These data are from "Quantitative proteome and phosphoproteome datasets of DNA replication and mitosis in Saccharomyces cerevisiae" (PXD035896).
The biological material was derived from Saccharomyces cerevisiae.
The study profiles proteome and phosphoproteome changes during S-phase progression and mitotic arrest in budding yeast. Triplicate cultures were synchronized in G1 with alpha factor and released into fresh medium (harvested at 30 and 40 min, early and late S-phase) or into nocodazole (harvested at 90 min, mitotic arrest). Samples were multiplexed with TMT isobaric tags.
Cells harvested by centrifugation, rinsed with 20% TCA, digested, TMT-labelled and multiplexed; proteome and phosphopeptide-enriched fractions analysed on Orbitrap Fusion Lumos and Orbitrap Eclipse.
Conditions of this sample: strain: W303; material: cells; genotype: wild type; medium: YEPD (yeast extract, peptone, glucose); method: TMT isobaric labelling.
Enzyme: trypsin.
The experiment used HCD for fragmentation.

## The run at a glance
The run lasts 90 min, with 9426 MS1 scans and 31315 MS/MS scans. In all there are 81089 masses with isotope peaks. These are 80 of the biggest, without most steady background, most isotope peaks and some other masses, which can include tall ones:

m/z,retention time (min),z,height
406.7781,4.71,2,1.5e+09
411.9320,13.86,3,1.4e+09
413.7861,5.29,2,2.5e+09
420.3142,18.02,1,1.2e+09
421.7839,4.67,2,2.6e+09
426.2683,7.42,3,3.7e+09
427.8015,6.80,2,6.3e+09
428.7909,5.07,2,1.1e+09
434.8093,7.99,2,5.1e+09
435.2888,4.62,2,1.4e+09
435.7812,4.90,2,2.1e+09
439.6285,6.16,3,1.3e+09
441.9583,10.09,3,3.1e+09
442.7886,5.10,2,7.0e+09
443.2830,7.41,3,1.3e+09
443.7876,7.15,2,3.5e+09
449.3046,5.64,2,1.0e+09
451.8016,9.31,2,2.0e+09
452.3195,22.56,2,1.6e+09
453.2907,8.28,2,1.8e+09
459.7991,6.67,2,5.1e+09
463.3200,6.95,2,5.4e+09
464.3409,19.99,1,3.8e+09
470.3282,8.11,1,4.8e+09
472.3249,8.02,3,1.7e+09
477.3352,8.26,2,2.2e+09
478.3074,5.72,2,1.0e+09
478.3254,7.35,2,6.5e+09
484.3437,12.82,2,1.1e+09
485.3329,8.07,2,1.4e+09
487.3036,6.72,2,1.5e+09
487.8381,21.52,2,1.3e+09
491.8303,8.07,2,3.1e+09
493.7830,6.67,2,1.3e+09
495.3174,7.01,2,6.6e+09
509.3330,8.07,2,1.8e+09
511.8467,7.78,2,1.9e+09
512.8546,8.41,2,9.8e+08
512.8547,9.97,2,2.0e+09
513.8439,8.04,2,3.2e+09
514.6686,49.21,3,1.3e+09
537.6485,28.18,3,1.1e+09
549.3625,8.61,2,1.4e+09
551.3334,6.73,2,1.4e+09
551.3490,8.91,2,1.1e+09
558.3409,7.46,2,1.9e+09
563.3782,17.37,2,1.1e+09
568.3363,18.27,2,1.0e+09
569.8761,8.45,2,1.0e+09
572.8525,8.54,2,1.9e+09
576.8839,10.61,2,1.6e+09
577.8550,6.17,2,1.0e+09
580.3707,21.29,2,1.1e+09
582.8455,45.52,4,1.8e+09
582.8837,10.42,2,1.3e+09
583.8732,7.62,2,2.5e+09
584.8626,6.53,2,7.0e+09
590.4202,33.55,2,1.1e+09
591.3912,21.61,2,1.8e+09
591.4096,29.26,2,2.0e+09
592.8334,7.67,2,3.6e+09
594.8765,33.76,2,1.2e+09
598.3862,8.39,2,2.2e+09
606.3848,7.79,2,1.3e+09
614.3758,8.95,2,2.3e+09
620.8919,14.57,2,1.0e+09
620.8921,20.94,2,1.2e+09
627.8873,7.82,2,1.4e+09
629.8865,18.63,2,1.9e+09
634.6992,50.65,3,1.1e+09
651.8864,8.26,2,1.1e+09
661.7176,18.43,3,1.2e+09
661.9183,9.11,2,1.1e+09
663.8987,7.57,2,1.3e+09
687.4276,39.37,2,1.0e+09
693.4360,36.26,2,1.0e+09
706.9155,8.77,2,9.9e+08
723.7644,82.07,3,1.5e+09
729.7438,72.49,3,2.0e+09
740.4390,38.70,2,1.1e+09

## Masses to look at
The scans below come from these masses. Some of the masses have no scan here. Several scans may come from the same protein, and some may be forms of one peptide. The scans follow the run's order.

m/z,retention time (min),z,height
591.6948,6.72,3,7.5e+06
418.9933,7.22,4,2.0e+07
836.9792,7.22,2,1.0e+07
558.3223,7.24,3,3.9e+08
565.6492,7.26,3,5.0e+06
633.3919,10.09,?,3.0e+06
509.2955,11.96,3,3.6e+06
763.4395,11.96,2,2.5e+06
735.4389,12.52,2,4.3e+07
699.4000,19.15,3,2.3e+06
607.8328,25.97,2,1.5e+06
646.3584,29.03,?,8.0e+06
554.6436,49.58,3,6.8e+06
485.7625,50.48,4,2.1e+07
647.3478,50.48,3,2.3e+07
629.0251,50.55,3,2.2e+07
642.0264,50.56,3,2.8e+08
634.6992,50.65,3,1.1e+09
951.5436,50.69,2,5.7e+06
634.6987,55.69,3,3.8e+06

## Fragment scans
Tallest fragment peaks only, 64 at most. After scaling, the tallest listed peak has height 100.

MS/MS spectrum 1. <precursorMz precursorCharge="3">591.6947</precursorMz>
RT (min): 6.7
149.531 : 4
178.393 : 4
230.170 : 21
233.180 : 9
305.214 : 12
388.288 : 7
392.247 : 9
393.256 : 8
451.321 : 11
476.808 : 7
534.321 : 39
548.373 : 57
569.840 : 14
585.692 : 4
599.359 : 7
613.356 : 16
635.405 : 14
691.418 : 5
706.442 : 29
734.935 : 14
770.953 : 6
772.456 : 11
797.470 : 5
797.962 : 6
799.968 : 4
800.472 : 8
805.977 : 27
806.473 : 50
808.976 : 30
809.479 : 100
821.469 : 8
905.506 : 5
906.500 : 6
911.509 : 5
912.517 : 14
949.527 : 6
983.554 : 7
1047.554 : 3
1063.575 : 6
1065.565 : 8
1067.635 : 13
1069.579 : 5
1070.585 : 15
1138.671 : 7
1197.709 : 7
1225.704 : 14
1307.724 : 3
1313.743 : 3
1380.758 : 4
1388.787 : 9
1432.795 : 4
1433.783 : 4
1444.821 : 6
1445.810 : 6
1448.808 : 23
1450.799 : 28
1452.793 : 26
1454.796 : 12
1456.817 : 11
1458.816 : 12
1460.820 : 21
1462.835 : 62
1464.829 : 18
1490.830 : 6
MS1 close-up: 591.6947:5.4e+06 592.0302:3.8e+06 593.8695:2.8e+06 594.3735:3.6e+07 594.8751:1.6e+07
Best hit: (tmtpro)-SK(tmtpro)QDASPK(tmtpro)
P(correct): 99%
Protein: Large ribosomal subunit protein eL8B (RPL8B, P29453) (or a close relative)
Identified fragments:
149.531 : 4 unassigned
178.393 : 4 unassigned
230.170 : 21 unassigned
233.180 : 9 unassigned
305.214 : 12 whole tag
388.288 : 7 unassigned
392.247 : 9 b1
393.256 : 8 unassigned
451.321 : 11 y1
476.808 : 7 b3++
534.321 : 39 b4++
548.373 : 57 y2
569.840 : 14 b5++
585.692 : 4 precursor-H2O+++
599.359 : 7 unassigned
613.356 : 16 b6++
635.405 : 14 y3
691.418 : 5 y7++
706.442 : 29 y4
734.935 : 14 unassigned
770.953 : 6 unassigned
772.456 : 11 unassigned
797.470 : 5 unassigned
797.962 : 6 unassigned
799.968 : 4 unassigned
800.472 : 8 unassigned
805.977 : 27 unassigned
806.473 : 50 unassigned
808.976 : 30 unassigned
809.479 : 100 unassigned
821.469 : 8 y5
905.506 : 5 unassigned
906.500 : 6 unassigned
911.509 : 5 unassigned
912.517 : 14 unassigned
949.527 : 6 y6
983.554 : 7 unassigned
1047.554 : 3 unassigned
1063.575 : 6 unassigned
1065.565 : 8 unassigned
1067.635 : 13 b4
1069.579 : 5 unassigned
1070.585 : 15 unassigned
1138.671 : 7 b5
1197.709 : 7 a6
1225.704 : 14 b6
1307.724 : 3 unassigned
1313.743 : 3 unassigned
1380.758 : 4 unassigned
1388.787 : 9 unassigned
1432.795 : 4 unassigned
1433.783 : 4 unassigned
1444.821 : 6 unassigned
1445.810 : 6 unassigned
1448.808 : 23 unassigned
1450.799 : 28 unassigned
1452.793 : 26 unassigned
1454.796 : 12 unassigned
1456.817 : 11 unassigned
1458.816 : 12 unassigned
1460.820 : 21 unassigned
1462.835 : 62 unassigned
1464.829 : 18 unassigned
1490.830 : 6 unassigned

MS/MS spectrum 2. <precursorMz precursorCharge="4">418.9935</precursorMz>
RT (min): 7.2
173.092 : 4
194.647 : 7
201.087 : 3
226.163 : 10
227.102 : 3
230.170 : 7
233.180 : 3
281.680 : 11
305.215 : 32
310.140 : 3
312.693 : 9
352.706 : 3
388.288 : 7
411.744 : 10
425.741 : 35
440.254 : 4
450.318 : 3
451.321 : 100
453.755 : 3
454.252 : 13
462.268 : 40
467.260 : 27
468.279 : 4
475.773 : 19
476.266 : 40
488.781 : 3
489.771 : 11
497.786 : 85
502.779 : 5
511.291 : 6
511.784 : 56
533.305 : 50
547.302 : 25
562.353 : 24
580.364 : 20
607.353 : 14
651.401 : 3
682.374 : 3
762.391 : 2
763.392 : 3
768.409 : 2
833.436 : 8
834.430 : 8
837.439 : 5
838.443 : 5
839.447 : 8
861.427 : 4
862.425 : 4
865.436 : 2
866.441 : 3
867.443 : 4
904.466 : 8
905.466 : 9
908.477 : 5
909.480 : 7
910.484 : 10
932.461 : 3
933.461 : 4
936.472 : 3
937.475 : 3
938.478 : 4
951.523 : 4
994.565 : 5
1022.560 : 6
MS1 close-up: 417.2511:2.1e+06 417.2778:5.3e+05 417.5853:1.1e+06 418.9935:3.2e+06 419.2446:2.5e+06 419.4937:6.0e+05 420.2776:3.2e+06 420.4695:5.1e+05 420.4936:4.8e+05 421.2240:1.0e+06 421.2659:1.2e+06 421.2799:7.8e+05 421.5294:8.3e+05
Best hit: (tmtpro)-YRPETAAEK(tmtpro)
P(correct): 99%
Protein: Large ribosomal subunit protein eL8B (RPL8B, P29453) (or a close relative)
Identified fragments:
173.092 : 4 int(TA)
194.647 : 7 unassigned
201.087 : 3 int(AE)
226.163 : 10 y1++
227.102 : 3 int(PE)
230.170 : 7 unassigned
233.180 : 3 unassigned
281.680 : 11 y2-H2O++
305.215 : 32 whole tag
310.140 : 3 unassigned
312.693 : 9 b2++
352.706 : 3 b3-NH3++
388.288 : 7 unassigned
411.744 : 10 unassigned
425.741 : 35 b4++
440.254 : 4 unassigned
450.318 : 3 unassigned
451.321 : 100 y1
453.755 : 3 unassigned
454.252 : 13 unassigned
462.268 : 40 unassigned
467.260 : 27 b5-H2O++
468.279 : 4 b1
475.773 : 19 unassigned
476.266 : 40 b5++
488.781 : 3 unassigned
489.771 : 11 unassigned
497.786 : 85 unassigned
502.779 : 5 b6-H2O++
511.291 : 6 unassigned
511.784 : 56 b6++
533.305 : 50 unassigned
547.302 : 25 b7++
562.353 : 24 y2-H2O
580.364 : 20 y2
607.353 : 14 b2-NH3
651.401 : 3 y3
682.374 : 3 unassigned
762.391 : 2 unassigned
763.392 : 3 unassigned
768.409 : 2 unassigned
833.436 : 8 unassigned
834.430 : 8 unassigned
837.439 : 5 unassigned
838.443 : 5 unassigned
839.447 : 8 unassigned
861.427 : 4 unassigned
862.425 : 4 unassigned
865.436 : 2 unassigned
866.441 : 3 unassigned
867.443 : 4 unassigned
904.466 : 8 unassigned
905.466 : 9 unassigned
908.477 : 5 unassigned
909.480 : 7 unassigned
910.484 : 10 unassigned
932.461 : 3 unassigned
933.461 : 4 unassigned
936.472 : 3 unassigned
937.475 : 3 unassigned
938.478 : 4 unassigned
951.523 : 4 b5
994.565 : 5 a6
1022.560 : 6 b6

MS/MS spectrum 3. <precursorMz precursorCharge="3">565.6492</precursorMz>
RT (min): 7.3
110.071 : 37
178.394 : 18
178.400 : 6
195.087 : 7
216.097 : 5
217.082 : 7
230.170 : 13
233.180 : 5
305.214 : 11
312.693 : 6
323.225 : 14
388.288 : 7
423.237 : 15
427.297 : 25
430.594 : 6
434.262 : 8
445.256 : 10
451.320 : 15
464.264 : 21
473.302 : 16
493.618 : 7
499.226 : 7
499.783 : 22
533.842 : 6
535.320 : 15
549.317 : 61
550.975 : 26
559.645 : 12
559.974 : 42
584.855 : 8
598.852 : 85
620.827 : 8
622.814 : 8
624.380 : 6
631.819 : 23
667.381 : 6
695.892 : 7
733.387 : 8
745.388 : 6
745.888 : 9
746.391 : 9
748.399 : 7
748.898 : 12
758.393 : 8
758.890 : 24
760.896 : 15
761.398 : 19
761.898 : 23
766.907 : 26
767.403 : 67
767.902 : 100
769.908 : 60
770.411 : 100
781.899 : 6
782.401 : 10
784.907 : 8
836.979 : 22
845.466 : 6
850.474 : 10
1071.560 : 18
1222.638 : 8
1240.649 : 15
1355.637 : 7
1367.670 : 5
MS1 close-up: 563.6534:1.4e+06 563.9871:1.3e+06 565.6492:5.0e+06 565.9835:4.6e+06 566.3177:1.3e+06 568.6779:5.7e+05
Best hit: no reliable match

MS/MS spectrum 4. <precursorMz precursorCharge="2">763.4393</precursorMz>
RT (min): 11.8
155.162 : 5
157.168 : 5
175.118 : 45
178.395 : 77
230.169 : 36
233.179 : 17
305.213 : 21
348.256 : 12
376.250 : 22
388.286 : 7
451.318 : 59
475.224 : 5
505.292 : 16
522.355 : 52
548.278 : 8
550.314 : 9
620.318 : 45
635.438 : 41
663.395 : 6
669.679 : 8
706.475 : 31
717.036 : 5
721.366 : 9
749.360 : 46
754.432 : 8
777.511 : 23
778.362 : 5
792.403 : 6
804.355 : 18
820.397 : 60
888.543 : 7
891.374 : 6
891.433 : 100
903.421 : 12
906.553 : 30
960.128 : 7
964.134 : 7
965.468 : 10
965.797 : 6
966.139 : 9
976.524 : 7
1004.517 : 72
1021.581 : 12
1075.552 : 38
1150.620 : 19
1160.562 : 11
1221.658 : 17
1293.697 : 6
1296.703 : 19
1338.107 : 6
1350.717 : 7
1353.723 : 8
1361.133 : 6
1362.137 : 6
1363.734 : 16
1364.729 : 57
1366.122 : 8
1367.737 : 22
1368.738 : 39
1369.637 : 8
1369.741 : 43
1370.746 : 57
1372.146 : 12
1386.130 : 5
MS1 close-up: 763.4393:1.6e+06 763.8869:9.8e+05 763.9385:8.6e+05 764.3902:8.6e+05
Best hit: (tmtpro)-AEDEAALAK(tmtpro)
P(correct): 99%
Protein: Large ribosomal subunit protein eL8B (RPL8B, P29453) (or a close relative)
Identified fragments:
155.162 : 5 unassigned
157.168 : 5 unassigned
175.118 : 45 unassigned
178.395 : 77 unassigned
230.169 : 36 unassigned
233.179 : 17 unassigned
305.213 : 21 whole tag
348.256 : 12 a1
376.250 : 22 b1
388.286 : 7 unassigned
451.318 : 59 y1
475.224 : 5 unassigned
505.292 : 16 b2
522.355 : 52 y2
548.278 : 8 unassigned
550.314 : 9 unassigned
620.318 : 45 b3
635.438 : 41 y3
663.395 : 6 unassigned
669.679 : 8 unassigned
706.475 : 31 y4
717.036 : 5 unassigned
721.366 : 9 a4
749.360 : 46 b4
754.432 : 8 precursor-H2O++
777.511 : 23 y5
778.362 : 5 unassigned
792.403 : 6 a5
804.355 : 18 unassigned
820.397 : 60 b5
888.543 : 7 y6-H2O
891.374 : 6 unassigned
891.433 : 100 b6
903.421 : 12 unassigned
906.553 : 30 y6
960.128 : 7 unassigned
964.134 : 7 unassigned
965.468 : 10 unassigned
965.797 : 6 unassigned
966.139 : 9 unassigned
976.524 : 7 a7
1004.517 : 72 b7
1021.581 : 12 y7
1075.552 : 38 b8
1150.620 : 19 y8
1160.562 : 11 unassigned
1221.658 : 17 unassigned
1293.697 : 6 unassigned
1296.703 : 19 unassigned
1338.107 : 6 unassigned
1350.717 : 7 unassigned
1353.723 : 8 unassigned
1361.133 : 6 unassigned
1362.137 : 6 unassigned
1363.734 : 16 unassigned
1364.729 : 57 unassigned
1366.122 : 8 unassigned
1367.737 : 22 unassigned
1368.738 : 39 unassigned
1369.637 : 8 unassigned
1369.741 : 43 unassigned
1370.746 : 57 unassigned
1372.146 : 12 unassigned
1386.130 : 5 unassigned

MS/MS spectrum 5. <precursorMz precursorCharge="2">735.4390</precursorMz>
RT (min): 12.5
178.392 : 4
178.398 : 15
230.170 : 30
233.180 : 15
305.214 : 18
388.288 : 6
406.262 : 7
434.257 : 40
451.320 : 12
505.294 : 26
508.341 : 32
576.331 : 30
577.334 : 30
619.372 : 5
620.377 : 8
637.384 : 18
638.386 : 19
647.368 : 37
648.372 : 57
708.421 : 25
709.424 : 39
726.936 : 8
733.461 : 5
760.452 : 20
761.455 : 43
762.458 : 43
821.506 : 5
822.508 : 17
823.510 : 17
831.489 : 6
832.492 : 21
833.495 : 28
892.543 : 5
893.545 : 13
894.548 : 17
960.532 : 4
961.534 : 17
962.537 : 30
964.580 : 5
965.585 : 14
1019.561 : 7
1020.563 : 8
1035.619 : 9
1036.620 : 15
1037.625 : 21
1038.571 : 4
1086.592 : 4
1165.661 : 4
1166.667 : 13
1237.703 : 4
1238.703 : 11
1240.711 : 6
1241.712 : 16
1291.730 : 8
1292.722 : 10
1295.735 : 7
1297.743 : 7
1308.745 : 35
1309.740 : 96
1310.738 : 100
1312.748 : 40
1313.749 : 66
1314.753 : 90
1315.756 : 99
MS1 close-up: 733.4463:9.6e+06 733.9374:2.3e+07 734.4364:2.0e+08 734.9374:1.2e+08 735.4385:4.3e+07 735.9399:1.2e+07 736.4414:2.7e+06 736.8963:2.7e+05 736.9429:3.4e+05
Best hit: (tmtpro)-EAAAIAEGK(tmtpro) at M+2
P(correct): 99%
Protein: Large ribosomal subunit protein eL8B (RPL8B, P29453)
Identified fragments:
178.392 : 4 unassigned
178.398 : 15 unassigned
230.170 : 30 unassigned
233.180 : 15 unassigned
305.214 : 18 whole tag
388.288 : 6 unassigned
406.262 : 7 a1
434.257 : 40 b1
451.320 : 12 y1
505.294 : 26 b2
508.341 : 32 y2
576.331 : 30 b3
577.334 : 30 b3 isotope
619.372 : 5 y3-H2O
620.377 : 8 y3-H2O isotope
637.384 : 18 y3
638.386 : 19 y3 isotope
647.368 : 37 b4
648.372 : 57 b4 isotope
708.421 : 25 y4
709.424 : 39 y4 isotope
726.936 : 8 unassigned
733.461 : 5 unassigned
760.452 : 20 b5
761.455 : 43 b5 isotope
762.458 : 43 b5 2nd isotope
821.506 : 5 y5
822.508 : 17 y5 isotope
823.510 : 17 y5 2nd isotope
831.489 : 6 b6
832.492 : 21 b6 isotope
833.495 : 28 b6 2nd isotope
892.543 : 5 y6
893.545 : 13 y6 isotope
894.548 : 17 y6 2nd isotope
960.532 : 4 b7
961.534 : 17 b7 isotope
962.537 : 30 b7 2nd isotope
964.580 : 5 unassigned
965.585 : 14 unassigned
1019.561 : 7 unassigned
1020.563 : 8 unassigned
1035.619 : 9 unassigned
1036.620 : 15 unassigned
1037.625 : 21 unassigned
1038.571 : 4 unassigned
1086.592 : 4 unassigned
1165.661 : 4 unassigned
1166.667 : 13 unassigned
1237.703 : 4 unassigned
1238.703 : 11 unassigned
1240.711 : 6 unassigned
1241.712 : 16 unassigned
1291.730 : 8 unassigned
1292.722 : 10 unassigned
1295.735 : 7 unassigned
1297.743 : 7 unassigned
1308.745 : 35 unassigned
1309.740 : 96 unassigned
1310.738 : 100 unassigned
1312.748 : 40 unassigned
1313.749 : 66 unassigned
1314.753 : 90 unassigned
1315.756 : 99 unassigned

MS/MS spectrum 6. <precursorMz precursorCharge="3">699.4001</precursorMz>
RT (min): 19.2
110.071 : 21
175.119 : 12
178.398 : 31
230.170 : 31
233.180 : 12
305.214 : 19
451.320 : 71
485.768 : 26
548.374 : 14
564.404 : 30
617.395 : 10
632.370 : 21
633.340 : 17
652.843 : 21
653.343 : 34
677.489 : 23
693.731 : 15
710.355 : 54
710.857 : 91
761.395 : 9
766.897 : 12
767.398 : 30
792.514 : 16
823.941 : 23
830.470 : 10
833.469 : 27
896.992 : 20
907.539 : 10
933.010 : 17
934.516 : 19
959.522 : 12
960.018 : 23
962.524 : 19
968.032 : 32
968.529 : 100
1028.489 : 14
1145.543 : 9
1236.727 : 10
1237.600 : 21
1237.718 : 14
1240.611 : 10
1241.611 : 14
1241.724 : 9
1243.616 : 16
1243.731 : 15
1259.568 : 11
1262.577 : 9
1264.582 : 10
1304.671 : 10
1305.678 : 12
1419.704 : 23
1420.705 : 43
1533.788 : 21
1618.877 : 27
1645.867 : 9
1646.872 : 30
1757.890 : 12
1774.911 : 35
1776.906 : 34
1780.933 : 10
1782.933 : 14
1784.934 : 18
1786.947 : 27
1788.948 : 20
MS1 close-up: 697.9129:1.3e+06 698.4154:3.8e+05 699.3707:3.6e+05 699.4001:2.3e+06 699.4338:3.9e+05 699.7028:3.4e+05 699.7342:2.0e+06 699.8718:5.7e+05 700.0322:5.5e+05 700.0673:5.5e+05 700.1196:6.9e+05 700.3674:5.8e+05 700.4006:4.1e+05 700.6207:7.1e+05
Best hit: (tmtpro)-STRPTVNEDDLLK(tmtpro)
P(correct): 90%
Protein: Vacuolar protein sorting-associated protein 4 (VPS4, P52917)
Identified fragments:
110.071 : 21 unassigned
175.119 : 12 unassigned
178.398 : 31 unassigned
230.170 : 31 unassigned
233.180 : 12 unassigned
305.214 : 19 whole tag
451.320 : 71 y1
485.768 : 26 unassigned
548.374 : 14 unassigned
564.404 : 30 y2
617.395 : 10 unassigned
632.370 : 21 b3-NH3
633.340 : 17 unassigned
652.843 : 21 b9++
653.343 : 34 unassigned
677.489 : 23 y3
693.731 : 15 precursor-NH3+++
710.355 : 54 b10++
710.857 : 91 b10++ isotope
761.395 : 9 unassigned
766.897 : 12 b11++
767.398 : 30 unassigned
792.514 : 16 y4
823.941 : 23 unassigned
830.470 : 10 b5-NH3
833.469 : 27 unassigned
896.992 : 20 unassigned
907.539 : 10 y5
933.010 : 17 unassigned
934.516 : 19 unassigned
959.522 : 12 unassigned
960.018 : 23 unassigned
962.524 : 19 unassigned
968.032 : 32 unassigned
968.529 : 100 unassigned
1028.489 : 14 unassigned
1145.543 : 9 unassigned
1236.727 : 10 unassigned
1237.600 : 21 unassigned
1237.718 : 14 unassigned
1240.611 : 10 unassigned
1241.611 : 14 unassigned
1241.724 : 9 unassigned
1243.616 : 16 unassigned
1243.731 : 15 unassigned
1259.568 : 11 unassigned
1262.577 : 9 unassigned
1264.582 : 10 unassigned
1304.671 : 10 b9
1305.678 : 12 b9 isotope
1419.704 : 23 b10
1420.705 : 43 unassigned
1533.788 : 21 unassigned
1618.877 : 27 unassigned
1645.867 : 9 b12
1646.872 : 30 unassigned
1757.890 : 12 unassigned
1774.911 : 35 unassigned
1776.906 : 34 unassigned
1780.933 : 10 unassigned
1782.933 : 14 unassigned
1784.934 : 18 unassigned
1786.947 : 27 unassigned
1788.948 : 20 unassigned

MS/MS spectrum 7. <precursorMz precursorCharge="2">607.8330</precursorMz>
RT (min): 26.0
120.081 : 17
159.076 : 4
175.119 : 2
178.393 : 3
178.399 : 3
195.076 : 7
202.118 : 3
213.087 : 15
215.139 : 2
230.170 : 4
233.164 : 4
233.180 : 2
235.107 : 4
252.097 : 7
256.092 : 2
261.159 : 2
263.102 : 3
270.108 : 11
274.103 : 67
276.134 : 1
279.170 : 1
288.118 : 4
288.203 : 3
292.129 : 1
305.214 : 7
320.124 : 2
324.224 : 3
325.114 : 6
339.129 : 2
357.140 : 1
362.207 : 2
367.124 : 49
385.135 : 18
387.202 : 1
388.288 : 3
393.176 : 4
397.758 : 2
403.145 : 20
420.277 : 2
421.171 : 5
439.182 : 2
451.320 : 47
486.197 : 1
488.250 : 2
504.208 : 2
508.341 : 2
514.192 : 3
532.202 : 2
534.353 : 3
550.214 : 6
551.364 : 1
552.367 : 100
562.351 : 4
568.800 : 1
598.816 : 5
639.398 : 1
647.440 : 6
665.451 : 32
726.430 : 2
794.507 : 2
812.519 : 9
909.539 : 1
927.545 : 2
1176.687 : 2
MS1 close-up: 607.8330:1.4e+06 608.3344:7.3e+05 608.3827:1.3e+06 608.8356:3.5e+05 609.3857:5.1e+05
Best hit: (ac)-STGDFLTK(tmtpro)
P(correct): 99%
Protein: Vacuolar protein sorting-associated protein 4 (VPS4, P52917)
Identified fragments:
120.081 : 17 Imm-F
159.076 : 4 int(TG)
175.119 : 2 unassigned
178.393 : 3 unassigned
178.399 : 3 unassigned
195.076 : 7 unassigned
202.118 : 3 unassigned
213.087 : 15 b2-H2O
215.139 : 2 int(LT)
230.170 : 4 unassigned
233.164 : 4 int(FL-CO)
233.180 : 2 unassigned
235.107 : 4 int(DF-CO)
252.097 : 7 unassigned
256.092 : 2 int(TGD-H2O)
261.159 : 2 int(FL)
263.102 : 3 int(DF)
270.108 : 11 b3-H2O
274.103 : 67 int(TGD)
276.134 : 1 unassigned
279.170 : 1 unassigned
288.118 : 4 b3
288.203 : 3 unassigned
292.129 : 1 unassigned
305.214 : 7 whole tag
320.124 : 2 int(GDF)
324.224 : 3 unassigned
325.114 : 6 unassigned
339.129 : 2 unassigned
357.140 : 1 unassigned
362.207 : 2 int(FLT)
367.124 : 49 unassigned
385.135 : 18 b4-H2O
387.202 : 1 unassigned
388.288 : 3 unassigned
393.176 : 4 unassigned
397.758 : 2 y4-H2O++
403.145 : 20 b4
420.277 : 2 unassigned
421.171 : 5 int(TGDF)
439.182 : 2 unassigned
451.320 : 47 y1
486.197 : 1 unassigned
488.250 : 2 unassigned
504.208 : 2 unassigned
508.341 : 2 unassigned
514.192 : 3 unassigned
532.202 : 2 b5-H2O
534.353 : 3 y2-H2O
550.214 : 6 b5
551.364 : 1 unassigned
552.367 : 100 y2
562.351 : 4 unassigned
568.800 : 1 unassigned
598.816 : 5 unassigned
639.398 : 1 unassigned
647.440 : 6 y3-H2O
665.451 : 32 y3
726.430 : 2 unassigned
794.507 : 2 y4-H2O
812.519 : 9 y4
909.539 : 1 y5-H2O
927.545 : 2 y5
1176.687 : 2 unassigned

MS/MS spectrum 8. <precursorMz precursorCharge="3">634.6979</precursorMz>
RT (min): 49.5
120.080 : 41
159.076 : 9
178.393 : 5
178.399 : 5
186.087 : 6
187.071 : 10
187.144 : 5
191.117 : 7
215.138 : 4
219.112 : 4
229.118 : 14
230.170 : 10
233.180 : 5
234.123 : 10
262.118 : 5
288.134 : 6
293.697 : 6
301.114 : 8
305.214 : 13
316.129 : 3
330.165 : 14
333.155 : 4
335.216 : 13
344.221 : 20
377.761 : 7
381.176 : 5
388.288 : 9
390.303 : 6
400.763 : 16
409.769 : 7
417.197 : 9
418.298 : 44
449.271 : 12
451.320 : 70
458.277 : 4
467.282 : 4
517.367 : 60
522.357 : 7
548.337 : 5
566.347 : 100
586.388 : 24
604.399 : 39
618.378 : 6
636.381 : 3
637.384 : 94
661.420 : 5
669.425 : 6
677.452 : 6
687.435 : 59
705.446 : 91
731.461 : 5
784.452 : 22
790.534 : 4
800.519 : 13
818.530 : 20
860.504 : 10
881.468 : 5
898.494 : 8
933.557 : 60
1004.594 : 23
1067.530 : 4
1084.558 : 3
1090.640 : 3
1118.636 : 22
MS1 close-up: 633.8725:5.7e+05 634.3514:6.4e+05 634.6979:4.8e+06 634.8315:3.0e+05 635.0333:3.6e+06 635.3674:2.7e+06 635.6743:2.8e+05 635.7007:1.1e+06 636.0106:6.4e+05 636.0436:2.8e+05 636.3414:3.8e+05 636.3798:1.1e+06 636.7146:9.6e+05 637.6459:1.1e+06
Best hit: (tmtpro)-LVSTIDANFADK(tmtpro)
P(correct): 99%
Protein: Large ribosomal subunit protein eL8B (RPL8B, P29453) (or a close relative)
Identified fragments:
120.080 : 41 Imm-F
159.076 : 9 int(DA-CO)
178.393 : 5 unassigned
178.399 : 5 unassigned
186.087 : 6 int(AN)
187.071 : 10 int(DA)
187.144 : 5 int(TI-CO)
191.117 : 7 int(FA-CO)
215.138 : 4 int(TI)
219.112 : 4 int(FA)
229.118 : 14 int(ID)
230.170 : 10 unassigned
233.180 : 5 unassigned
234.123 : 10 int(NF-CO)
262.118 : 5 int(NF)
288.134 : 6 unassigned
293.697 : 6 unassigned
301.114 : 8 int(DAN)
305.214 : 13 whole tag
316.129 : 3 unassigned
330.165 : 14 int(TID)
333.155 : 4 int(ANF)
335.216 : 13 unassigned
344.221 : 20 unassigned
377.761 : 7 unassigned
381.176 : 5 unassigned
388.288 : 9 unassigned
390.303 : 6 a1
400.763 : 16 unassigned
409.769 : 7 unassigned
417.197 : 9 int(STID)
418.298 : 44 b1
449.271 : 12 unassigned
451.320 : 70 y1
458.277 : 4 unassigned
467.282 : 4 unassigned
517.367 : 60 b2
522.357 : 7 unassigned
548.337 : 5 y2-H2O
566.347 : 100 y2
586.388 : 24 b3-H2O
604.399 : 39 b3
618.378 : 6 unassigned
636.381 : 3 unassigned
637.384 : 94 y3
661.420 : 5 unassigned
669.425 : 6 unassigned
677.452 : 6 a4
687.435 : 59 b4-H2O
705.446 : 91 b4
731.461 : 5 unassigned
784.452 : 22 y4
790.534 : 4 a5
800.519 : 13 b5-H2O
818.530 : 20 b5
860.504 : 10 unassigned
881.468 : 5 y5-NH3
898.494 : 8 y5
933.557 : 60 b6
1004.594 : 23 b7
1067.530 : 4 y7-NH3
1084.558 : 3 y7
1090.640 : 3 a8
1118.636 : 22 b8

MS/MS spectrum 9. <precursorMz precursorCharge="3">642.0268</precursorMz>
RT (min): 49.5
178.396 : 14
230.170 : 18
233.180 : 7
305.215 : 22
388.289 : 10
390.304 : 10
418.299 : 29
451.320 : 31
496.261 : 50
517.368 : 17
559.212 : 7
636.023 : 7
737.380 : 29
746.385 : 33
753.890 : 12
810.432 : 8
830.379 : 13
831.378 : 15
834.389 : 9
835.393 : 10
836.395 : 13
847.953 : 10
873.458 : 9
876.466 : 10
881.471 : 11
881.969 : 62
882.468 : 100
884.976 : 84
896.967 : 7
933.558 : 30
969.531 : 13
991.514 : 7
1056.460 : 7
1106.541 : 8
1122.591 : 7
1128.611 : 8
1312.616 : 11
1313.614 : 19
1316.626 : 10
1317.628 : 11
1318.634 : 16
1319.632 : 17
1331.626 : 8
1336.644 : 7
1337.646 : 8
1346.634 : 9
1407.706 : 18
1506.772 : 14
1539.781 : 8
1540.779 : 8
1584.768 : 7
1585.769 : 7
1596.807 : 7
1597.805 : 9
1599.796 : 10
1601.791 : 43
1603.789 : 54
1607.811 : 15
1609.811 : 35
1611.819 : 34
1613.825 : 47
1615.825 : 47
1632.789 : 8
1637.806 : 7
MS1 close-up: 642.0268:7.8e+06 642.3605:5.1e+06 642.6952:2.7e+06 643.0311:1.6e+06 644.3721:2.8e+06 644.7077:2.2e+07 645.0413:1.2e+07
Best hit: no peptide assigned

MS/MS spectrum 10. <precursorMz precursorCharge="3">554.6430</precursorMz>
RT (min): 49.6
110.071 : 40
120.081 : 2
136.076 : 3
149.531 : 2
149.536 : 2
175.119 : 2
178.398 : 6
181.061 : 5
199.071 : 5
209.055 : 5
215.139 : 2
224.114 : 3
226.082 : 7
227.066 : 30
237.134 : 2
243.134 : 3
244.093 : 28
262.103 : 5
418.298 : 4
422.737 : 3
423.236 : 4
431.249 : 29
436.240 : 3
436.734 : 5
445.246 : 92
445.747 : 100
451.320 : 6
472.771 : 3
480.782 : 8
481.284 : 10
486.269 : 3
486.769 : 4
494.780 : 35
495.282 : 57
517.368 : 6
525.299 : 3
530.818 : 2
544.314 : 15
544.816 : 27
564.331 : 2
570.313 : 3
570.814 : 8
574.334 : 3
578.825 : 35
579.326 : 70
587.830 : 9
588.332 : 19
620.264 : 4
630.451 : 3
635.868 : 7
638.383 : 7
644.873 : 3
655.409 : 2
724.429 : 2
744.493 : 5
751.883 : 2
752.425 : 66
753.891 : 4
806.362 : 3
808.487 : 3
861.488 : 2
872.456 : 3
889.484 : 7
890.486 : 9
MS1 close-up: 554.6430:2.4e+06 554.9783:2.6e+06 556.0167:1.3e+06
Best hit: (tmtpro)-YGLNHVVSLIEN
P(correct): 99%
Protein: Large ribosomal subunit protein eL8B (RPL8B, P29453)
Identified fragments:
110.071 : 40 Imm-H
120.081 : 2 unassigned
136.076 : 3 Imm-Y
149.531 : 2 unassigned
149.536 : 2 unassigned
175.119 : 2 unassigned
178.398 : 6 unassigned
181.061 : 5 unassigned
199.071 : 5 unassigned
209.055 : 5 unassigned
215.139 : 2 int(IE-CO)
224.114 : 3 unassigned
226.082 : 7 unassigned
227.066 : 30 unassigned
237.134 : 2 int(HV)
243.134 : 3 int(IE)
244.093 : 28 y2-H2O
262.103 : 5 y2
418.298 : 4 unassigned
422.737 : 3 unassigned
423.236 : 4 int(HVVS)
431.249 : 29 unassigned
436.240 : 3 b5-H2O++
436.734 : 5 b5-NH3++
445.246 : 92 b5++
445.747 : 100 b5++ isotope
451.320 : 6 unassigned
472.771 : 3 unassigned
480.782 : 8 unassigned
481.284 : 10 unassigned
486.269 : 3 b6-NH3++
486.769 : 4 unassigned
494.780 : 35 b6++
495.282 : 57 unassigned
517.368 : 6 unassigned
525.299 : 3 b2
530.818 : 2 unassigned
544.314 : 15 b7++
544.816 : 27 unassigned
564.331 : 2 unassigned
570.313 : 3 unassigned
570.814 : 8 unassigned
574.334 : 3 unassigned
578.825 : 35 b8-H2O++
579.326 : 70 unassigned
587.830 : 9 b8++
588.332 : 19 unassigned
620.264 : 4 unassigned
630.451 : 3 unassigned
635.868 : 7 unassigned
638.383 : 7 b3
644.873 : 3 unassigned
655.409 : 2 unassigned
724.429 : 2 a4
744.493 : 5 unassigned
751.883 : 2 unassigned
752.425 : 66 b4
753.891 : 4 unassigned
806.362 : 3 unassigned
808.487 : 3 unassigned
861.488 : 2 a5
872.456 : 3 b5-NH3
889.484 : 7 b5
890.486 : 9 unassigned

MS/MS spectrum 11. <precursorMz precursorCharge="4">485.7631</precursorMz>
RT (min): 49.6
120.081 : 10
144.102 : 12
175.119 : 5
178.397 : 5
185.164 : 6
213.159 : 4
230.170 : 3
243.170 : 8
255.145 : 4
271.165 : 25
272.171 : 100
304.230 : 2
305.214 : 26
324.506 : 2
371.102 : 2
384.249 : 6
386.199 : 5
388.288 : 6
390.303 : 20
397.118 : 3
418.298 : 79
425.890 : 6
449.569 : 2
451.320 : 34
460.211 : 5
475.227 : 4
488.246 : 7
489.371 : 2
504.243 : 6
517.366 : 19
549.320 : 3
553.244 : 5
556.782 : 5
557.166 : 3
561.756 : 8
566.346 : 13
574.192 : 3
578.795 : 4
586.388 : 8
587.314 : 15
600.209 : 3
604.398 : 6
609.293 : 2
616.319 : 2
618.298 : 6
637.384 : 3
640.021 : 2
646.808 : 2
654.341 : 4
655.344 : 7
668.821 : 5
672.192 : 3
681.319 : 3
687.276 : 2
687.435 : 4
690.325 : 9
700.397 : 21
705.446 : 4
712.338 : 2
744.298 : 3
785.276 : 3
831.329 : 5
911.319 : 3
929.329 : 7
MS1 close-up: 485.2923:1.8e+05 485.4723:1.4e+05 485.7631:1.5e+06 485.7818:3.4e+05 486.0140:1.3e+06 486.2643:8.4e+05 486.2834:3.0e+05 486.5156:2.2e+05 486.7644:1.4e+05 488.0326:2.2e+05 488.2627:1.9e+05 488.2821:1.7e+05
Relative to scan 8, the neutral mass is about 37.95 Da heavier. The peaks in common include that scan's b1, b2, b3, b4, y1, y2 and y3.
Best hit: (tmtpro)-LVSTIDANFADK(tmtpro) and a calcium ion in place of two protons (+37.947 Da), position not fixed by the fragments
P(correct): 90%
Protein: Large ribosomal subunit protein eL8B (RPL8B, P29453) (or a close relative)
Identified fragments:
120.081 : 10 Imm-F
144.102 : 12 unassigned
175.119 : 5 unassigned
178.397 : 5 unassigned
185.164 : 6 unassigned
213.159 : 4 unassigned
230.170 : 3 unassigned
243.170 : 8 unassigned
255.145 : 4 unassigned
271.165 : 25 unassigned
272.171 : 100 unassigned
304.230 : 2 unassigned
305.214 : 26 whole tag
324.506 : 2 unassigned
371.102 : 2 unassigned
384.249 : 6 unassigned
386.199 : 5 unassigned
388.288 : 6 unassigned
390.303 : 20 a1
397.118 : 3 unassigned
418.298 : 79 b1
425.890 : 6 unassigned
449.569 : 2 unassigned
451.320 : 34 y1
460.211 : 5 unassigned
475.227 : 4 unassigned
488.246 : 7 unassigned
489.371 : 2 a2
504.243 : 6 unassigned
517.366 : 19 b2
549.320 : 3 y2-NH3
553.244 : 5 y7-NH3++
556.782 : 5 unassigned
557.166 : 3 unassigned
561.756 : 8 y7++
566.346 : 13 y2
574.192 : 3 unassigned
578.795 : 4 unassigned
586.388 : 8 b3-H2O
587.314 : 15 unassigned
600.209 : 3 unassigned
604.398 : 6 b3
609.293 : 2 y8-H2O++
616.319 : 2 unassigned
618.298 : 6 y8++
637.384 : 3 y3
640.021 : 2 unassigned
646.808 : 2 unassigned
654.341 : 4 unassigned
655.344 : 7 unassigned
668.821 : 5 y9++
672.192 : 3 unassigned
681.319 : 3 unassigned
687.276 : 2 unassigned
687.435 : 4 b4-H2O
690.325 : 9 unassigned
700.397 : 21 unassigned
705.446 : 4 b4
712.338 : 2 y10++
744.298 : 3 unassigned
785.276 : 3 unassigned
831.329 : 5 unassigned
911.319 : 3 unassigned
929.329 : 7 unassigned

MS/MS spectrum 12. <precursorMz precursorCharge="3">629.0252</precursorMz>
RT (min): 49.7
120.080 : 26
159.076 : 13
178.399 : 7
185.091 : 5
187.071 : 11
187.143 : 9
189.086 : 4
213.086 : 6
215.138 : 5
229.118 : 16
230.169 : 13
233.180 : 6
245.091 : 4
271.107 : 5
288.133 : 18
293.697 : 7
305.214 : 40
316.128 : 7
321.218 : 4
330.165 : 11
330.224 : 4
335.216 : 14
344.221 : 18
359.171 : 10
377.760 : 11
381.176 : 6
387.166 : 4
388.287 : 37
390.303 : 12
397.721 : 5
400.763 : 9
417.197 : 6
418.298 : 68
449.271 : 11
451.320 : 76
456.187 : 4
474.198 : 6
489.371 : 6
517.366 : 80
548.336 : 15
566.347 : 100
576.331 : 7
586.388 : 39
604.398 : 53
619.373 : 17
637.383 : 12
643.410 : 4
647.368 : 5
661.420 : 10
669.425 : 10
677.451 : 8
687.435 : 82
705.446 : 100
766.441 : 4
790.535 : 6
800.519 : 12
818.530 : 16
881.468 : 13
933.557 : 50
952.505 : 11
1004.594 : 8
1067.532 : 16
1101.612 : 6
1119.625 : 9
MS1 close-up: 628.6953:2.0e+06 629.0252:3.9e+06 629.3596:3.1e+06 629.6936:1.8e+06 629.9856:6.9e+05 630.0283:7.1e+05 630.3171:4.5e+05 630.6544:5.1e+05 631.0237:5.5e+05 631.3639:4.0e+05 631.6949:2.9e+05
Relative to scan 8, the neutral mass is about 17.02 Da lighter. Shared peaks include that scan's b3, b4, b5, b6, b7, y1, y2 and y3. Moved by the same mass: scan 8's b8 to 1101.612, y5 to 881.468, y7 to 1067.532.
Best hit: (tmtpro)-LVSTIDAN(-nh3)FADK(tmtpro)
P(correct): 75%
Protein: Large ribosomal subunit protein eL8B (RPL8B, P29453) (or a close relative), if the peptide is right
Identified fragments:
120.080 : 26 Imm-F
159.076 : 13 int(DA-CO)
178.399 : 7 unassigned
185.091 : 5 unassigned
187.071 : 11 int(DA)
187.143 : 9 int(TI-CO)
189.086 : 4 int(ST)
213.086 : 6 unassigned
215.138 : 5 int(TI)
229.118 : 16 int(ID)
230.169 : 13 unassigned
233.180 : 6 unassigned
245.091 : 4 int(N(-nh3)F)
271.107 : 5 unassigned
288.133 : 18 unassigned
293.697 : 7 unassigned
305.214 : 40 whole tag
316.128 : 7 int(AN(-nh3)F)
321.218 : 4 unassigned
330.165 : 11 int(TID)
330.224 : 4 unassigned
335.216 : 14 unassigned
344.221 : 18 unassigned
359.171 : 10 unassigned
377.760 : 11 unassigned
381.176 : 6 unassigned
387.166 : 4 int(AN(-nh3)FA)
388.287 : 37 unassigned
390.303 : 12 a1
397.721 : 5 unassigned
400.763 : 9 unassigned
417.197 : 6 int(STID)
418.298 : 68 b1
449.271 : 11 unassigned
451.320 : 76 y1
456.187 : 4 unassigned
474.198 : 6 unassigned
489.371 : 6 a2
517.366 : 80 b2
548.336 : 15 y2-H2O
566.347 : 100 y2
576.331 : 7 unassigned
586.388 : 39 b3-H2O
604.398 : 53 b3
619.373 : 17 y3-H2O
637.383 : 12 y3
643.410 : 4 unassigned
647.368 : 5 unassigned
661.420 : 10 unassigned
669.425 : 10 unassigned
677.451 : 8 a4
687.435 : 82 b4-H2O
705.446 : 100 b4
766.441 : 4 y4-H2O
790.535 : 6 a5
800.519 : 12 b5-H2O
818.530 : 16 b5
881.468 : 13 y5
933.557 : 50 b6
952.505 : 11 y6
1004.594 : 8 b7
1067.532 : 16 y7
1101.612 : 6 b8
1119.625 : 9 unassigned

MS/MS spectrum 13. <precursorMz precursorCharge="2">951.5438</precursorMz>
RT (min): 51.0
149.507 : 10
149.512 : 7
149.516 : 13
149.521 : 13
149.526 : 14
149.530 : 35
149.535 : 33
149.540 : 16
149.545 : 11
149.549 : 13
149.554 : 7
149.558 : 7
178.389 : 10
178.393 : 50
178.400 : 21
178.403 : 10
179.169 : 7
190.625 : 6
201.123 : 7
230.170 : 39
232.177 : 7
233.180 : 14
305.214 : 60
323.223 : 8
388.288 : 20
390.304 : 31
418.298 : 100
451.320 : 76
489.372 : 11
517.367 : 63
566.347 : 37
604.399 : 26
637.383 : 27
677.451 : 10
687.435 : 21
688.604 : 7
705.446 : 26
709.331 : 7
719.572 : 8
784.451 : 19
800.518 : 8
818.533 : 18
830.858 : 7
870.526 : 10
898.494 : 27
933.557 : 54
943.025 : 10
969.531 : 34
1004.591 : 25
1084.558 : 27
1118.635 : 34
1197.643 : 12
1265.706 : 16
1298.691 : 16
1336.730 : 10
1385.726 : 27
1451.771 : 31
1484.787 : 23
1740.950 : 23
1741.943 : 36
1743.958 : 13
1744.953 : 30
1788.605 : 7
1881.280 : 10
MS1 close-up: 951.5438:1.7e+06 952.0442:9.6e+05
The same neutral mass as scan 8, at another charge, but 2 min later. Recurring here: scan 8's b7, b8, y1, y2, y3, y4, y5 and y7.
Best hit: (tmtpro)-LVSTIDANFADK(tmtpro)
P(correct): 99%
Protein: Large ribosomal subunit protein eL8B (RPL8B, P29453) (or a close relative)
Identified fragments:
149.507 : 10 unassigned
149.512 : 7 unassigned
149.516 : 13 unassigned
149.521 : 13 unassigned
149.526 : 14 unassigned
149.530 : 35 unassigned
149.535 : 33 unassigned
149.540 : 16 unassigned
149.545 : 11 unassigned
149.549 : 13 unassigned
149.554 : 7 unassigned
149.558 : 7 unassigned
178.389 : 10 unassigned
178.393 : 50 unassigned
178.400 : 21 unassigned
178.403 : 10 unassigned
179.169 : 7 unassigned
190.625 : 6 unassigned
201.123 : 7 unassigned
230.170 : 39 unassigned
232.177 : 7 unassigned
233.180 : 14 unassigned
305.214 : 60 whole tag
323.223 : 8 unassigned
388.288 : 20 unassigned
390.304 : 31 a1
418.298 : 100 b1
451.320 : 76 y1
489.372 : 11 a2
517.367 : 63 b2
566.347 : 37 y2
604.399 : 26 b3
637.383 : 27 y3
677.451 : 10 a4
687.435 : 21 b4-H2O
688.604 : 7 unassigned
705.446 : 26 b4
709.331 : 7 unassigned
719.572 : 8 unassigned
784.451 : 19 y4
800.518 : 8 b5-H2O
818.533 : 18 b5
830.858 : 7 unassigned
870.526 : 10 unassigned
898.494 : 27 y5
933.557 : 54 b6
943.025 : 10 precursor-NH3++
969.531 : 34 y6
1004.591 : 25 b7
1084.558 : 27 y7
1118.635 : 34 b8
1197.643 : 12 y8
1265.706 : 16 b9
1298.691 : 16 y9
1336.730 : 10 b10
1385.726 : 27 y10
1451.771 : 31 b11
1484.787 : 23 y11
1740.950 : 23 unassigned
1741.943 : 36 unassigned
1743.958 : 13 unassigned
1744.953 : 30 unassigned
1788.605 : 7 unassigned
1881.280 : 10 unassigned

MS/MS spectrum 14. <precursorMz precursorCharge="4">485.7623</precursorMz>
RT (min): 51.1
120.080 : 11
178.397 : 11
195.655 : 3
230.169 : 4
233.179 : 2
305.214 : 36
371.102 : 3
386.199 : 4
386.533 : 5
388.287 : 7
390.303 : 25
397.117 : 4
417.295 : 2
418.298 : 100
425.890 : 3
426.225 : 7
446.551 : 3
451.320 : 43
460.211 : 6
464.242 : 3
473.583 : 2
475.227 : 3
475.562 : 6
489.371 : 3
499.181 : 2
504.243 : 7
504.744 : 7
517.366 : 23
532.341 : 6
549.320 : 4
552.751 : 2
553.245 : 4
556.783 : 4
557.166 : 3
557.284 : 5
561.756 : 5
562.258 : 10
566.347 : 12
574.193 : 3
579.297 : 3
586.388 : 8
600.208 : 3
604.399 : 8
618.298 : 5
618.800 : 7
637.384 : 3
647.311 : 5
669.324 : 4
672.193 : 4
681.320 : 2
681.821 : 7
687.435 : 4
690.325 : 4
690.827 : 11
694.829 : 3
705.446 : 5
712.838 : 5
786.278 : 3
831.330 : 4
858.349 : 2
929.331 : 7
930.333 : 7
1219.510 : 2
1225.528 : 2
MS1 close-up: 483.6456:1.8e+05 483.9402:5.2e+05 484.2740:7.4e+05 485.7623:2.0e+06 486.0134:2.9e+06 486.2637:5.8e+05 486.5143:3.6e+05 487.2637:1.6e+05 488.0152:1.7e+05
Same precursor as scan 11, but 2 min later. Recurring here: that scan's b2, b3, b4, y1, y2, y3, y7++ and y8++.
Best hit: (tmtpro)-LVSTIDANFADK(tmtpro) with a calcium ion in place of two protons (+37.947 Da) (unlocalised)
P(correct): 90%
Protein: Large ribosomal subunit protein eL8B (RPL8B, P29453) (or a close relative)
Identified fragments:
120.080 : 11 Imm-F
178.397 : 11 unassigned
195.655 : 3 unassigned
230.169 : 4 unassigned
233.179 : 2 unassigned
305.214 : 36 whole tag
371.102 : 3 unassigned
386.199 : 4 unassigned
386.533 : 5 unassigned
388.287 : 7 unassigned
390.303 : 25 a1
397.117 : 4 unassigned
417.295 : 2 unassigned
418.298 : 100 b1
425.890 : 3 unassigned
426.225 : 7 unassigned
446.551 : 3 unassigned
451.320 : 43 y1
460.211 : 6 unassigned
464.242 : 3 unassigned
473.583 : 2 unassigned
475.227 : 3 unassigned
475.562 : 6 unassigned
489.371 : 3 a2
499.181 : 2 unassigned
504.243 : 7 unassigned
504.744 : 7 unassigned
517.366 : 23 b2
532.341 : 6 unassigned
549.320 : 4 y2-NH3
552.751 : 2 y7-H2O++
553.245 : 4 y7-NH3++
556.783 : 4 unassigned
557.166 : 3 unassigned
557.284 : 5 unassigned
561.756 : 5 y7++
562.258 : 10 unassigned
566.347 : 12 y2
574.193 : 3 unassigned
579.297 : 3 unassigned
586.388 : 8 b3-H2O
600.208 : 3 unassigned
604.399 : 8 b3
618.298 : 5 y8++
618.800 : 7 y8++ isotope
637.384 : 3 y3
647.311 : 5 unassigned
669.324 : 4 unassigned
672.193 : 4 unassigned
681.320 : 2 unassigned
681.821 : 7 unassigned
687.435 : 4 b4-H2O
690.325 : 4 unassigned
690.827 : 11 unassigned
694.829 : 3 unassigned
705.446 : 5 b4
712.838 : 5 unassigned
786.278 : 3 unassigned
831.330 : 4 unassigned
858.349 : 2 unassigned
929.331 : 7 unassigned
930.333 : 7 unassigned
1219.510 : 2 unassigned
1225.528 : 2 unassigned

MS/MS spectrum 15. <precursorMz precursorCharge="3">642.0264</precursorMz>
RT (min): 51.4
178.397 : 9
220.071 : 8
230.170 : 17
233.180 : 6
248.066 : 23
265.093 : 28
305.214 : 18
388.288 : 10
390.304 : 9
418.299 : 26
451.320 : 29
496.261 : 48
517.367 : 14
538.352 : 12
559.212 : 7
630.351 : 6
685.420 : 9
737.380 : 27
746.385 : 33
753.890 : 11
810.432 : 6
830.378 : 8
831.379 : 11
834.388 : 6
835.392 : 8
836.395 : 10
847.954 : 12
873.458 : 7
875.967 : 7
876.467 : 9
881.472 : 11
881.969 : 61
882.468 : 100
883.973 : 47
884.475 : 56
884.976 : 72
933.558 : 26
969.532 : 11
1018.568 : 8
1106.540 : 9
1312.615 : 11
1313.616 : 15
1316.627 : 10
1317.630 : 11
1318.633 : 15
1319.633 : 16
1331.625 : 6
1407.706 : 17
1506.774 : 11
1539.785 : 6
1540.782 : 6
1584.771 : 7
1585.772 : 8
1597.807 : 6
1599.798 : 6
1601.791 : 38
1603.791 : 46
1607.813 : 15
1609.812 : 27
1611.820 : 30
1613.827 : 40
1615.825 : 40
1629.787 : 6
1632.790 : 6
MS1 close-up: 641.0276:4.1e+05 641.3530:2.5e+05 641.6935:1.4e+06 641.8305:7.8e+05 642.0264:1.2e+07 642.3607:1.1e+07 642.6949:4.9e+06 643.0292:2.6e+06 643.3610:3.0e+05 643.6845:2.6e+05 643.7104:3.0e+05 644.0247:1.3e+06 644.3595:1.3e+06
Best hit: (tmtpro)-LVSTIDANFADK(tmtpro) and a sodium ion in place of a proton (+21.982 Da), position not fixed by the fragments
P(correct): 40%
Protein: Large ribosomal subunit protein eL8B (RPL8B, P29453) (or a close relative), if the peptide is right
Identified fragments:
178.397 : 9 unassigned
220.071 : 8 unassigned
230.170 : 17 unassigned
233.180 : 6 unassigned
248.066 : 23 unassigned
265.093 : 28 unassigned
305.214 : 18 whole tag
388.288 : 10 unassigned
390.304 : 9 a1
418.299 : 26 b1
451.320 : 29 y1
496.261 : 48 unassigned
517.367 : 14 b2
538.352 : 12 unassigned
559.212 : 7 unassigned
630.351 : 6 unassigned
685.420 : 9 unassigned
737.380 : 27 unassigned
746.385 : 33 unassigned
753.890 : 11 y11++
810.432 : 6 unassigned
830.378 : 8 unassigned
831.379 : 11 unassigned
834.388 : 6 unassigned
835.392 : 8 unassigned
836.395 : 10 unassigned
847.954 : 12 unassigned
873.458 : 7 unassigned
875.967 : 7 unassigned
876.467 : 9 unassigned
881.472 : 11 y5-NH3
881.969 : 61 unassigned
882.468 : 100 unassigned
883.973 : 47 unassigned
884.475 : 56 unassigned
884.976 : 72 unassigned
933.558 : 26 unassigned
969.532 : 11 y6
1018.568 : 8 unassigned
1106.540 : 9 y7
1312.615 : 11 unassigned
1313.616 : 15 unassigned
1316.627 : 10 unassigned
1317.630 : 11 unassigned
1318.633 : 15 unassigned
1319.633 : 16 unassigned
1331.625 : 6 unassigned
1407.706 : 17 y10
1506.774 : 11 y11
1539.785 : 6 unassigned
1540.782 : 6 unassigned
1584.771 : 7 unassigned
1585.772 : 8 unassigned
1597.807 : 6 unassigned
1599.798 : 6 unassigned
1601.791 : 38 unassigned
1603.791 : 46 unassigned
1607.813 : 15 unassigned
1609.812 : 27 unassigned
1611.820 : 30 unassigned
1613.827 : 40 unassigned
1615.825 : 40 unassigned
1629.787 : 6 unassigned
1632.790 : 6 unassigned

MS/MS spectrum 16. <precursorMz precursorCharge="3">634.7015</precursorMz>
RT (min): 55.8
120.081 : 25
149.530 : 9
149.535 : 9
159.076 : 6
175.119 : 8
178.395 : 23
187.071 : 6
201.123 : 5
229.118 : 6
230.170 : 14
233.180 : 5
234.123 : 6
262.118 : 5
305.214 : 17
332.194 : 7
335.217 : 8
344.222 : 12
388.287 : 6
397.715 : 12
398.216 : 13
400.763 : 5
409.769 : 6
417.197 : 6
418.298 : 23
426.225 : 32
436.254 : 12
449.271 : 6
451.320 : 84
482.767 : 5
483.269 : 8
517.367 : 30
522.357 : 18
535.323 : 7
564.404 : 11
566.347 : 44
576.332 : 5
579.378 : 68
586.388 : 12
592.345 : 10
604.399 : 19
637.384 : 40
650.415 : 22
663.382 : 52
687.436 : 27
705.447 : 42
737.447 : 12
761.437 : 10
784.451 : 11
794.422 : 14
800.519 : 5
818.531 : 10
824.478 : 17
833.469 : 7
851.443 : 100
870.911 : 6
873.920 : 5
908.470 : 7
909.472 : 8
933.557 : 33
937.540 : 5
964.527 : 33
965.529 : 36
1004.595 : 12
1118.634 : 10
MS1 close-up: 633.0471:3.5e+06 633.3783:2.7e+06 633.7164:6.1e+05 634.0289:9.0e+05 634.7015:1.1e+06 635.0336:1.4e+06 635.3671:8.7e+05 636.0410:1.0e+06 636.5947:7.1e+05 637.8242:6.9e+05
The same neutral mass as scan 13, in a different charge state, but 5 min later. Recurring here: scan 13's b5, b6, b7, b8, y1, y2, y3 and y4.
Best hit: (tmtpro)-LVSTIDANFADK(tmtpro)
P(correct): 99%
Protein: Large ribosomal subunit protein eL8B (RPL8B, P29453) (or a close relative)
Identified fragments:
120.081 : 25 Imm-F
149.530 : 9 unassigned
149.535 : 9 unassigned
159.076 : 6 unassigned
175.119 : 8 unassigned
178.395 : 23 unassigned
187.071 : 6 unassigned
201.123 : 5 unassigned
229.118 : 6 unassigned
230.170 : 14 unassigned
233.180 : 5 unassigned
234.123 : 6 unassigned
262.118 : 5 unassigned
305.214 : 17 whole tag
332.194 : 7 unassigned
335.217 : 8 unassigned
344.222 : 12 unassigned
388.287 : 6 unassigned
397.715 : 12 unassigned
398.216 : 13 unassigned
400.763 : 5 unassigned
409.769 : 6 unassigned
417.197 : 6 int(STID)
418.298 : 23 b1
426.225 : 32 unassigned
436.254 : 12 unassigned
449.271 : 6 unassigned
451.320 : 84 y1
482.767 : 5 unassigned
483.269 : 8 unassigned
517.367 : 30 b2
522.357 : 18 unassigned
535.323 : 7 unassigned
564.404 : 11 unassigned
566.347 : 44 y2
576.332 : 5 unassigned
579.378 : 68 unassigned
586.388 : 12 b3-H2O
592.345 : 10 unassigned
604.399 : 19 b3
637.384 : 40 y3
650.415 : 22 unassigned
663.382 : 52 unassigned
687.436 : 27 b4-H2O
705.447 : 42 b4
737.447 : 12 unassigned
761.437 : 10 unassigned
784.451 : 11 y4
794.422 : 14 unassigned
800.519 : 5 b5-H2O
818.531 : 10 b5
824.478 : 17 unassigned
833.469 : 7 unassigned
851.443 : 100 unassigned
870.911 : 6 unassigned
873.920 : 5 unassigned
908.470 : 7 unassigned
909.472 : 8 unassigned
933.557 : 33 b6
937.540 : 5 unassigned
964.527 : 33 unassigned
965.529 : 36 unassigned
1004.595 : 12 b7
1118.634 : 10 b8

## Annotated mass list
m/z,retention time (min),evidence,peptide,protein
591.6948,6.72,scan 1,(tmtpro)-SK(tmtpro)QDASPK(tmtpro),RPL8B (or a close relative)
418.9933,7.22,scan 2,(tmtpro)-YRPETAAEK(tmtpro),RPL8B (or a close relative)
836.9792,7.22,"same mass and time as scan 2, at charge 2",(tmtpro)-YRPETAAEK(tmtpro),RPL8B (or a close relative)
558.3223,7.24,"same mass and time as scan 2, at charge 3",(tmtpro)-YRPETAAEK(tmtpro),RPL8B (or a close relative)
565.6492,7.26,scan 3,unknown,-
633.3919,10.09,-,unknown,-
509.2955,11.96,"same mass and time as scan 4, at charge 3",(tmtpro)-AEDEAALAK(tmtpro),RPL8B (or a close relative)
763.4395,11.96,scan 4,(tmtpro)-AEDEAALAK(tmtpro),RPL8B (or a close relative)
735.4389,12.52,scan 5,(tmtpro)-EAAAIAEGK(tmtpro) at M+2,RPL8B
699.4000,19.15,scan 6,(tmtpro)-STRPTVNEDDLLK(tmtpro),VPS4
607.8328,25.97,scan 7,(ac)-STGDFLTK(tmtpro),VPS4
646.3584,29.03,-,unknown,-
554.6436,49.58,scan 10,(tmtpro)-YGLNHVVSLIEN,RPL8B
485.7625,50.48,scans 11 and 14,(tmtpro)-LVSTIDANFADK(tmtpro) + a calcium ion in place of two protons (+37.947 Da) (site open),RPL8B (or a close relative)
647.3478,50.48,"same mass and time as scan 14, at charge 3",(tmtpro)-LVSTIDANFADK(tmtpro) with a calcium ion in place of two protons (+37.947 Da) (unlocalised),RPL8B (or a close relative)
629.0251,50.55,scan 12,(tmtpro)-LVSTIDAN(-nh3)FADK(tmtpro) (uncertain),"RPL8B (or a close relative), if the peptide is right"
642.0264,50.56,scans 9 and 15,(tmtpro)-LVSTIDANFADK(tmtpro) + a sodium ion in place of a proton (+21.982 Da) (site open) (only a guess),"RPL8B (or a close relative), if the peptide is right"
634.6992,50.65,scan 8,(tmtpro)-LVSTIDANFADK(tmtpro),RPL8B (or a close relative)
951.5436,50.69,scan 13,(tmtpro)-LVSTIDANFADK(tmtpro),RPL8B (or a close relative)
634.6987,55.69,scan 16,(tmtpro)-LVSTIDANFADK(tmtpro),RPL8B (or a close relative)

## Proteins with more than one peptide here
- Scans 1, 2, 4, 5, 8, 10, 11, 13, 14 and 16: 6 peptides of Large ribosomal subunit protein eL8B (RPL8B, P29453). These scans cover residues 97-105, 112-128, 134-145 and 205-225 of its 256 residues. 4 of the peptides could also come from a close relative. Scans 12 and 15 may belong here too.
- Scans 6 and 7: 2 peptides of Vacuolar protein sorting-associated protein 4 (VPS4, P52917). These scans cover residues 2-9 and 412-424 of its 437 residues.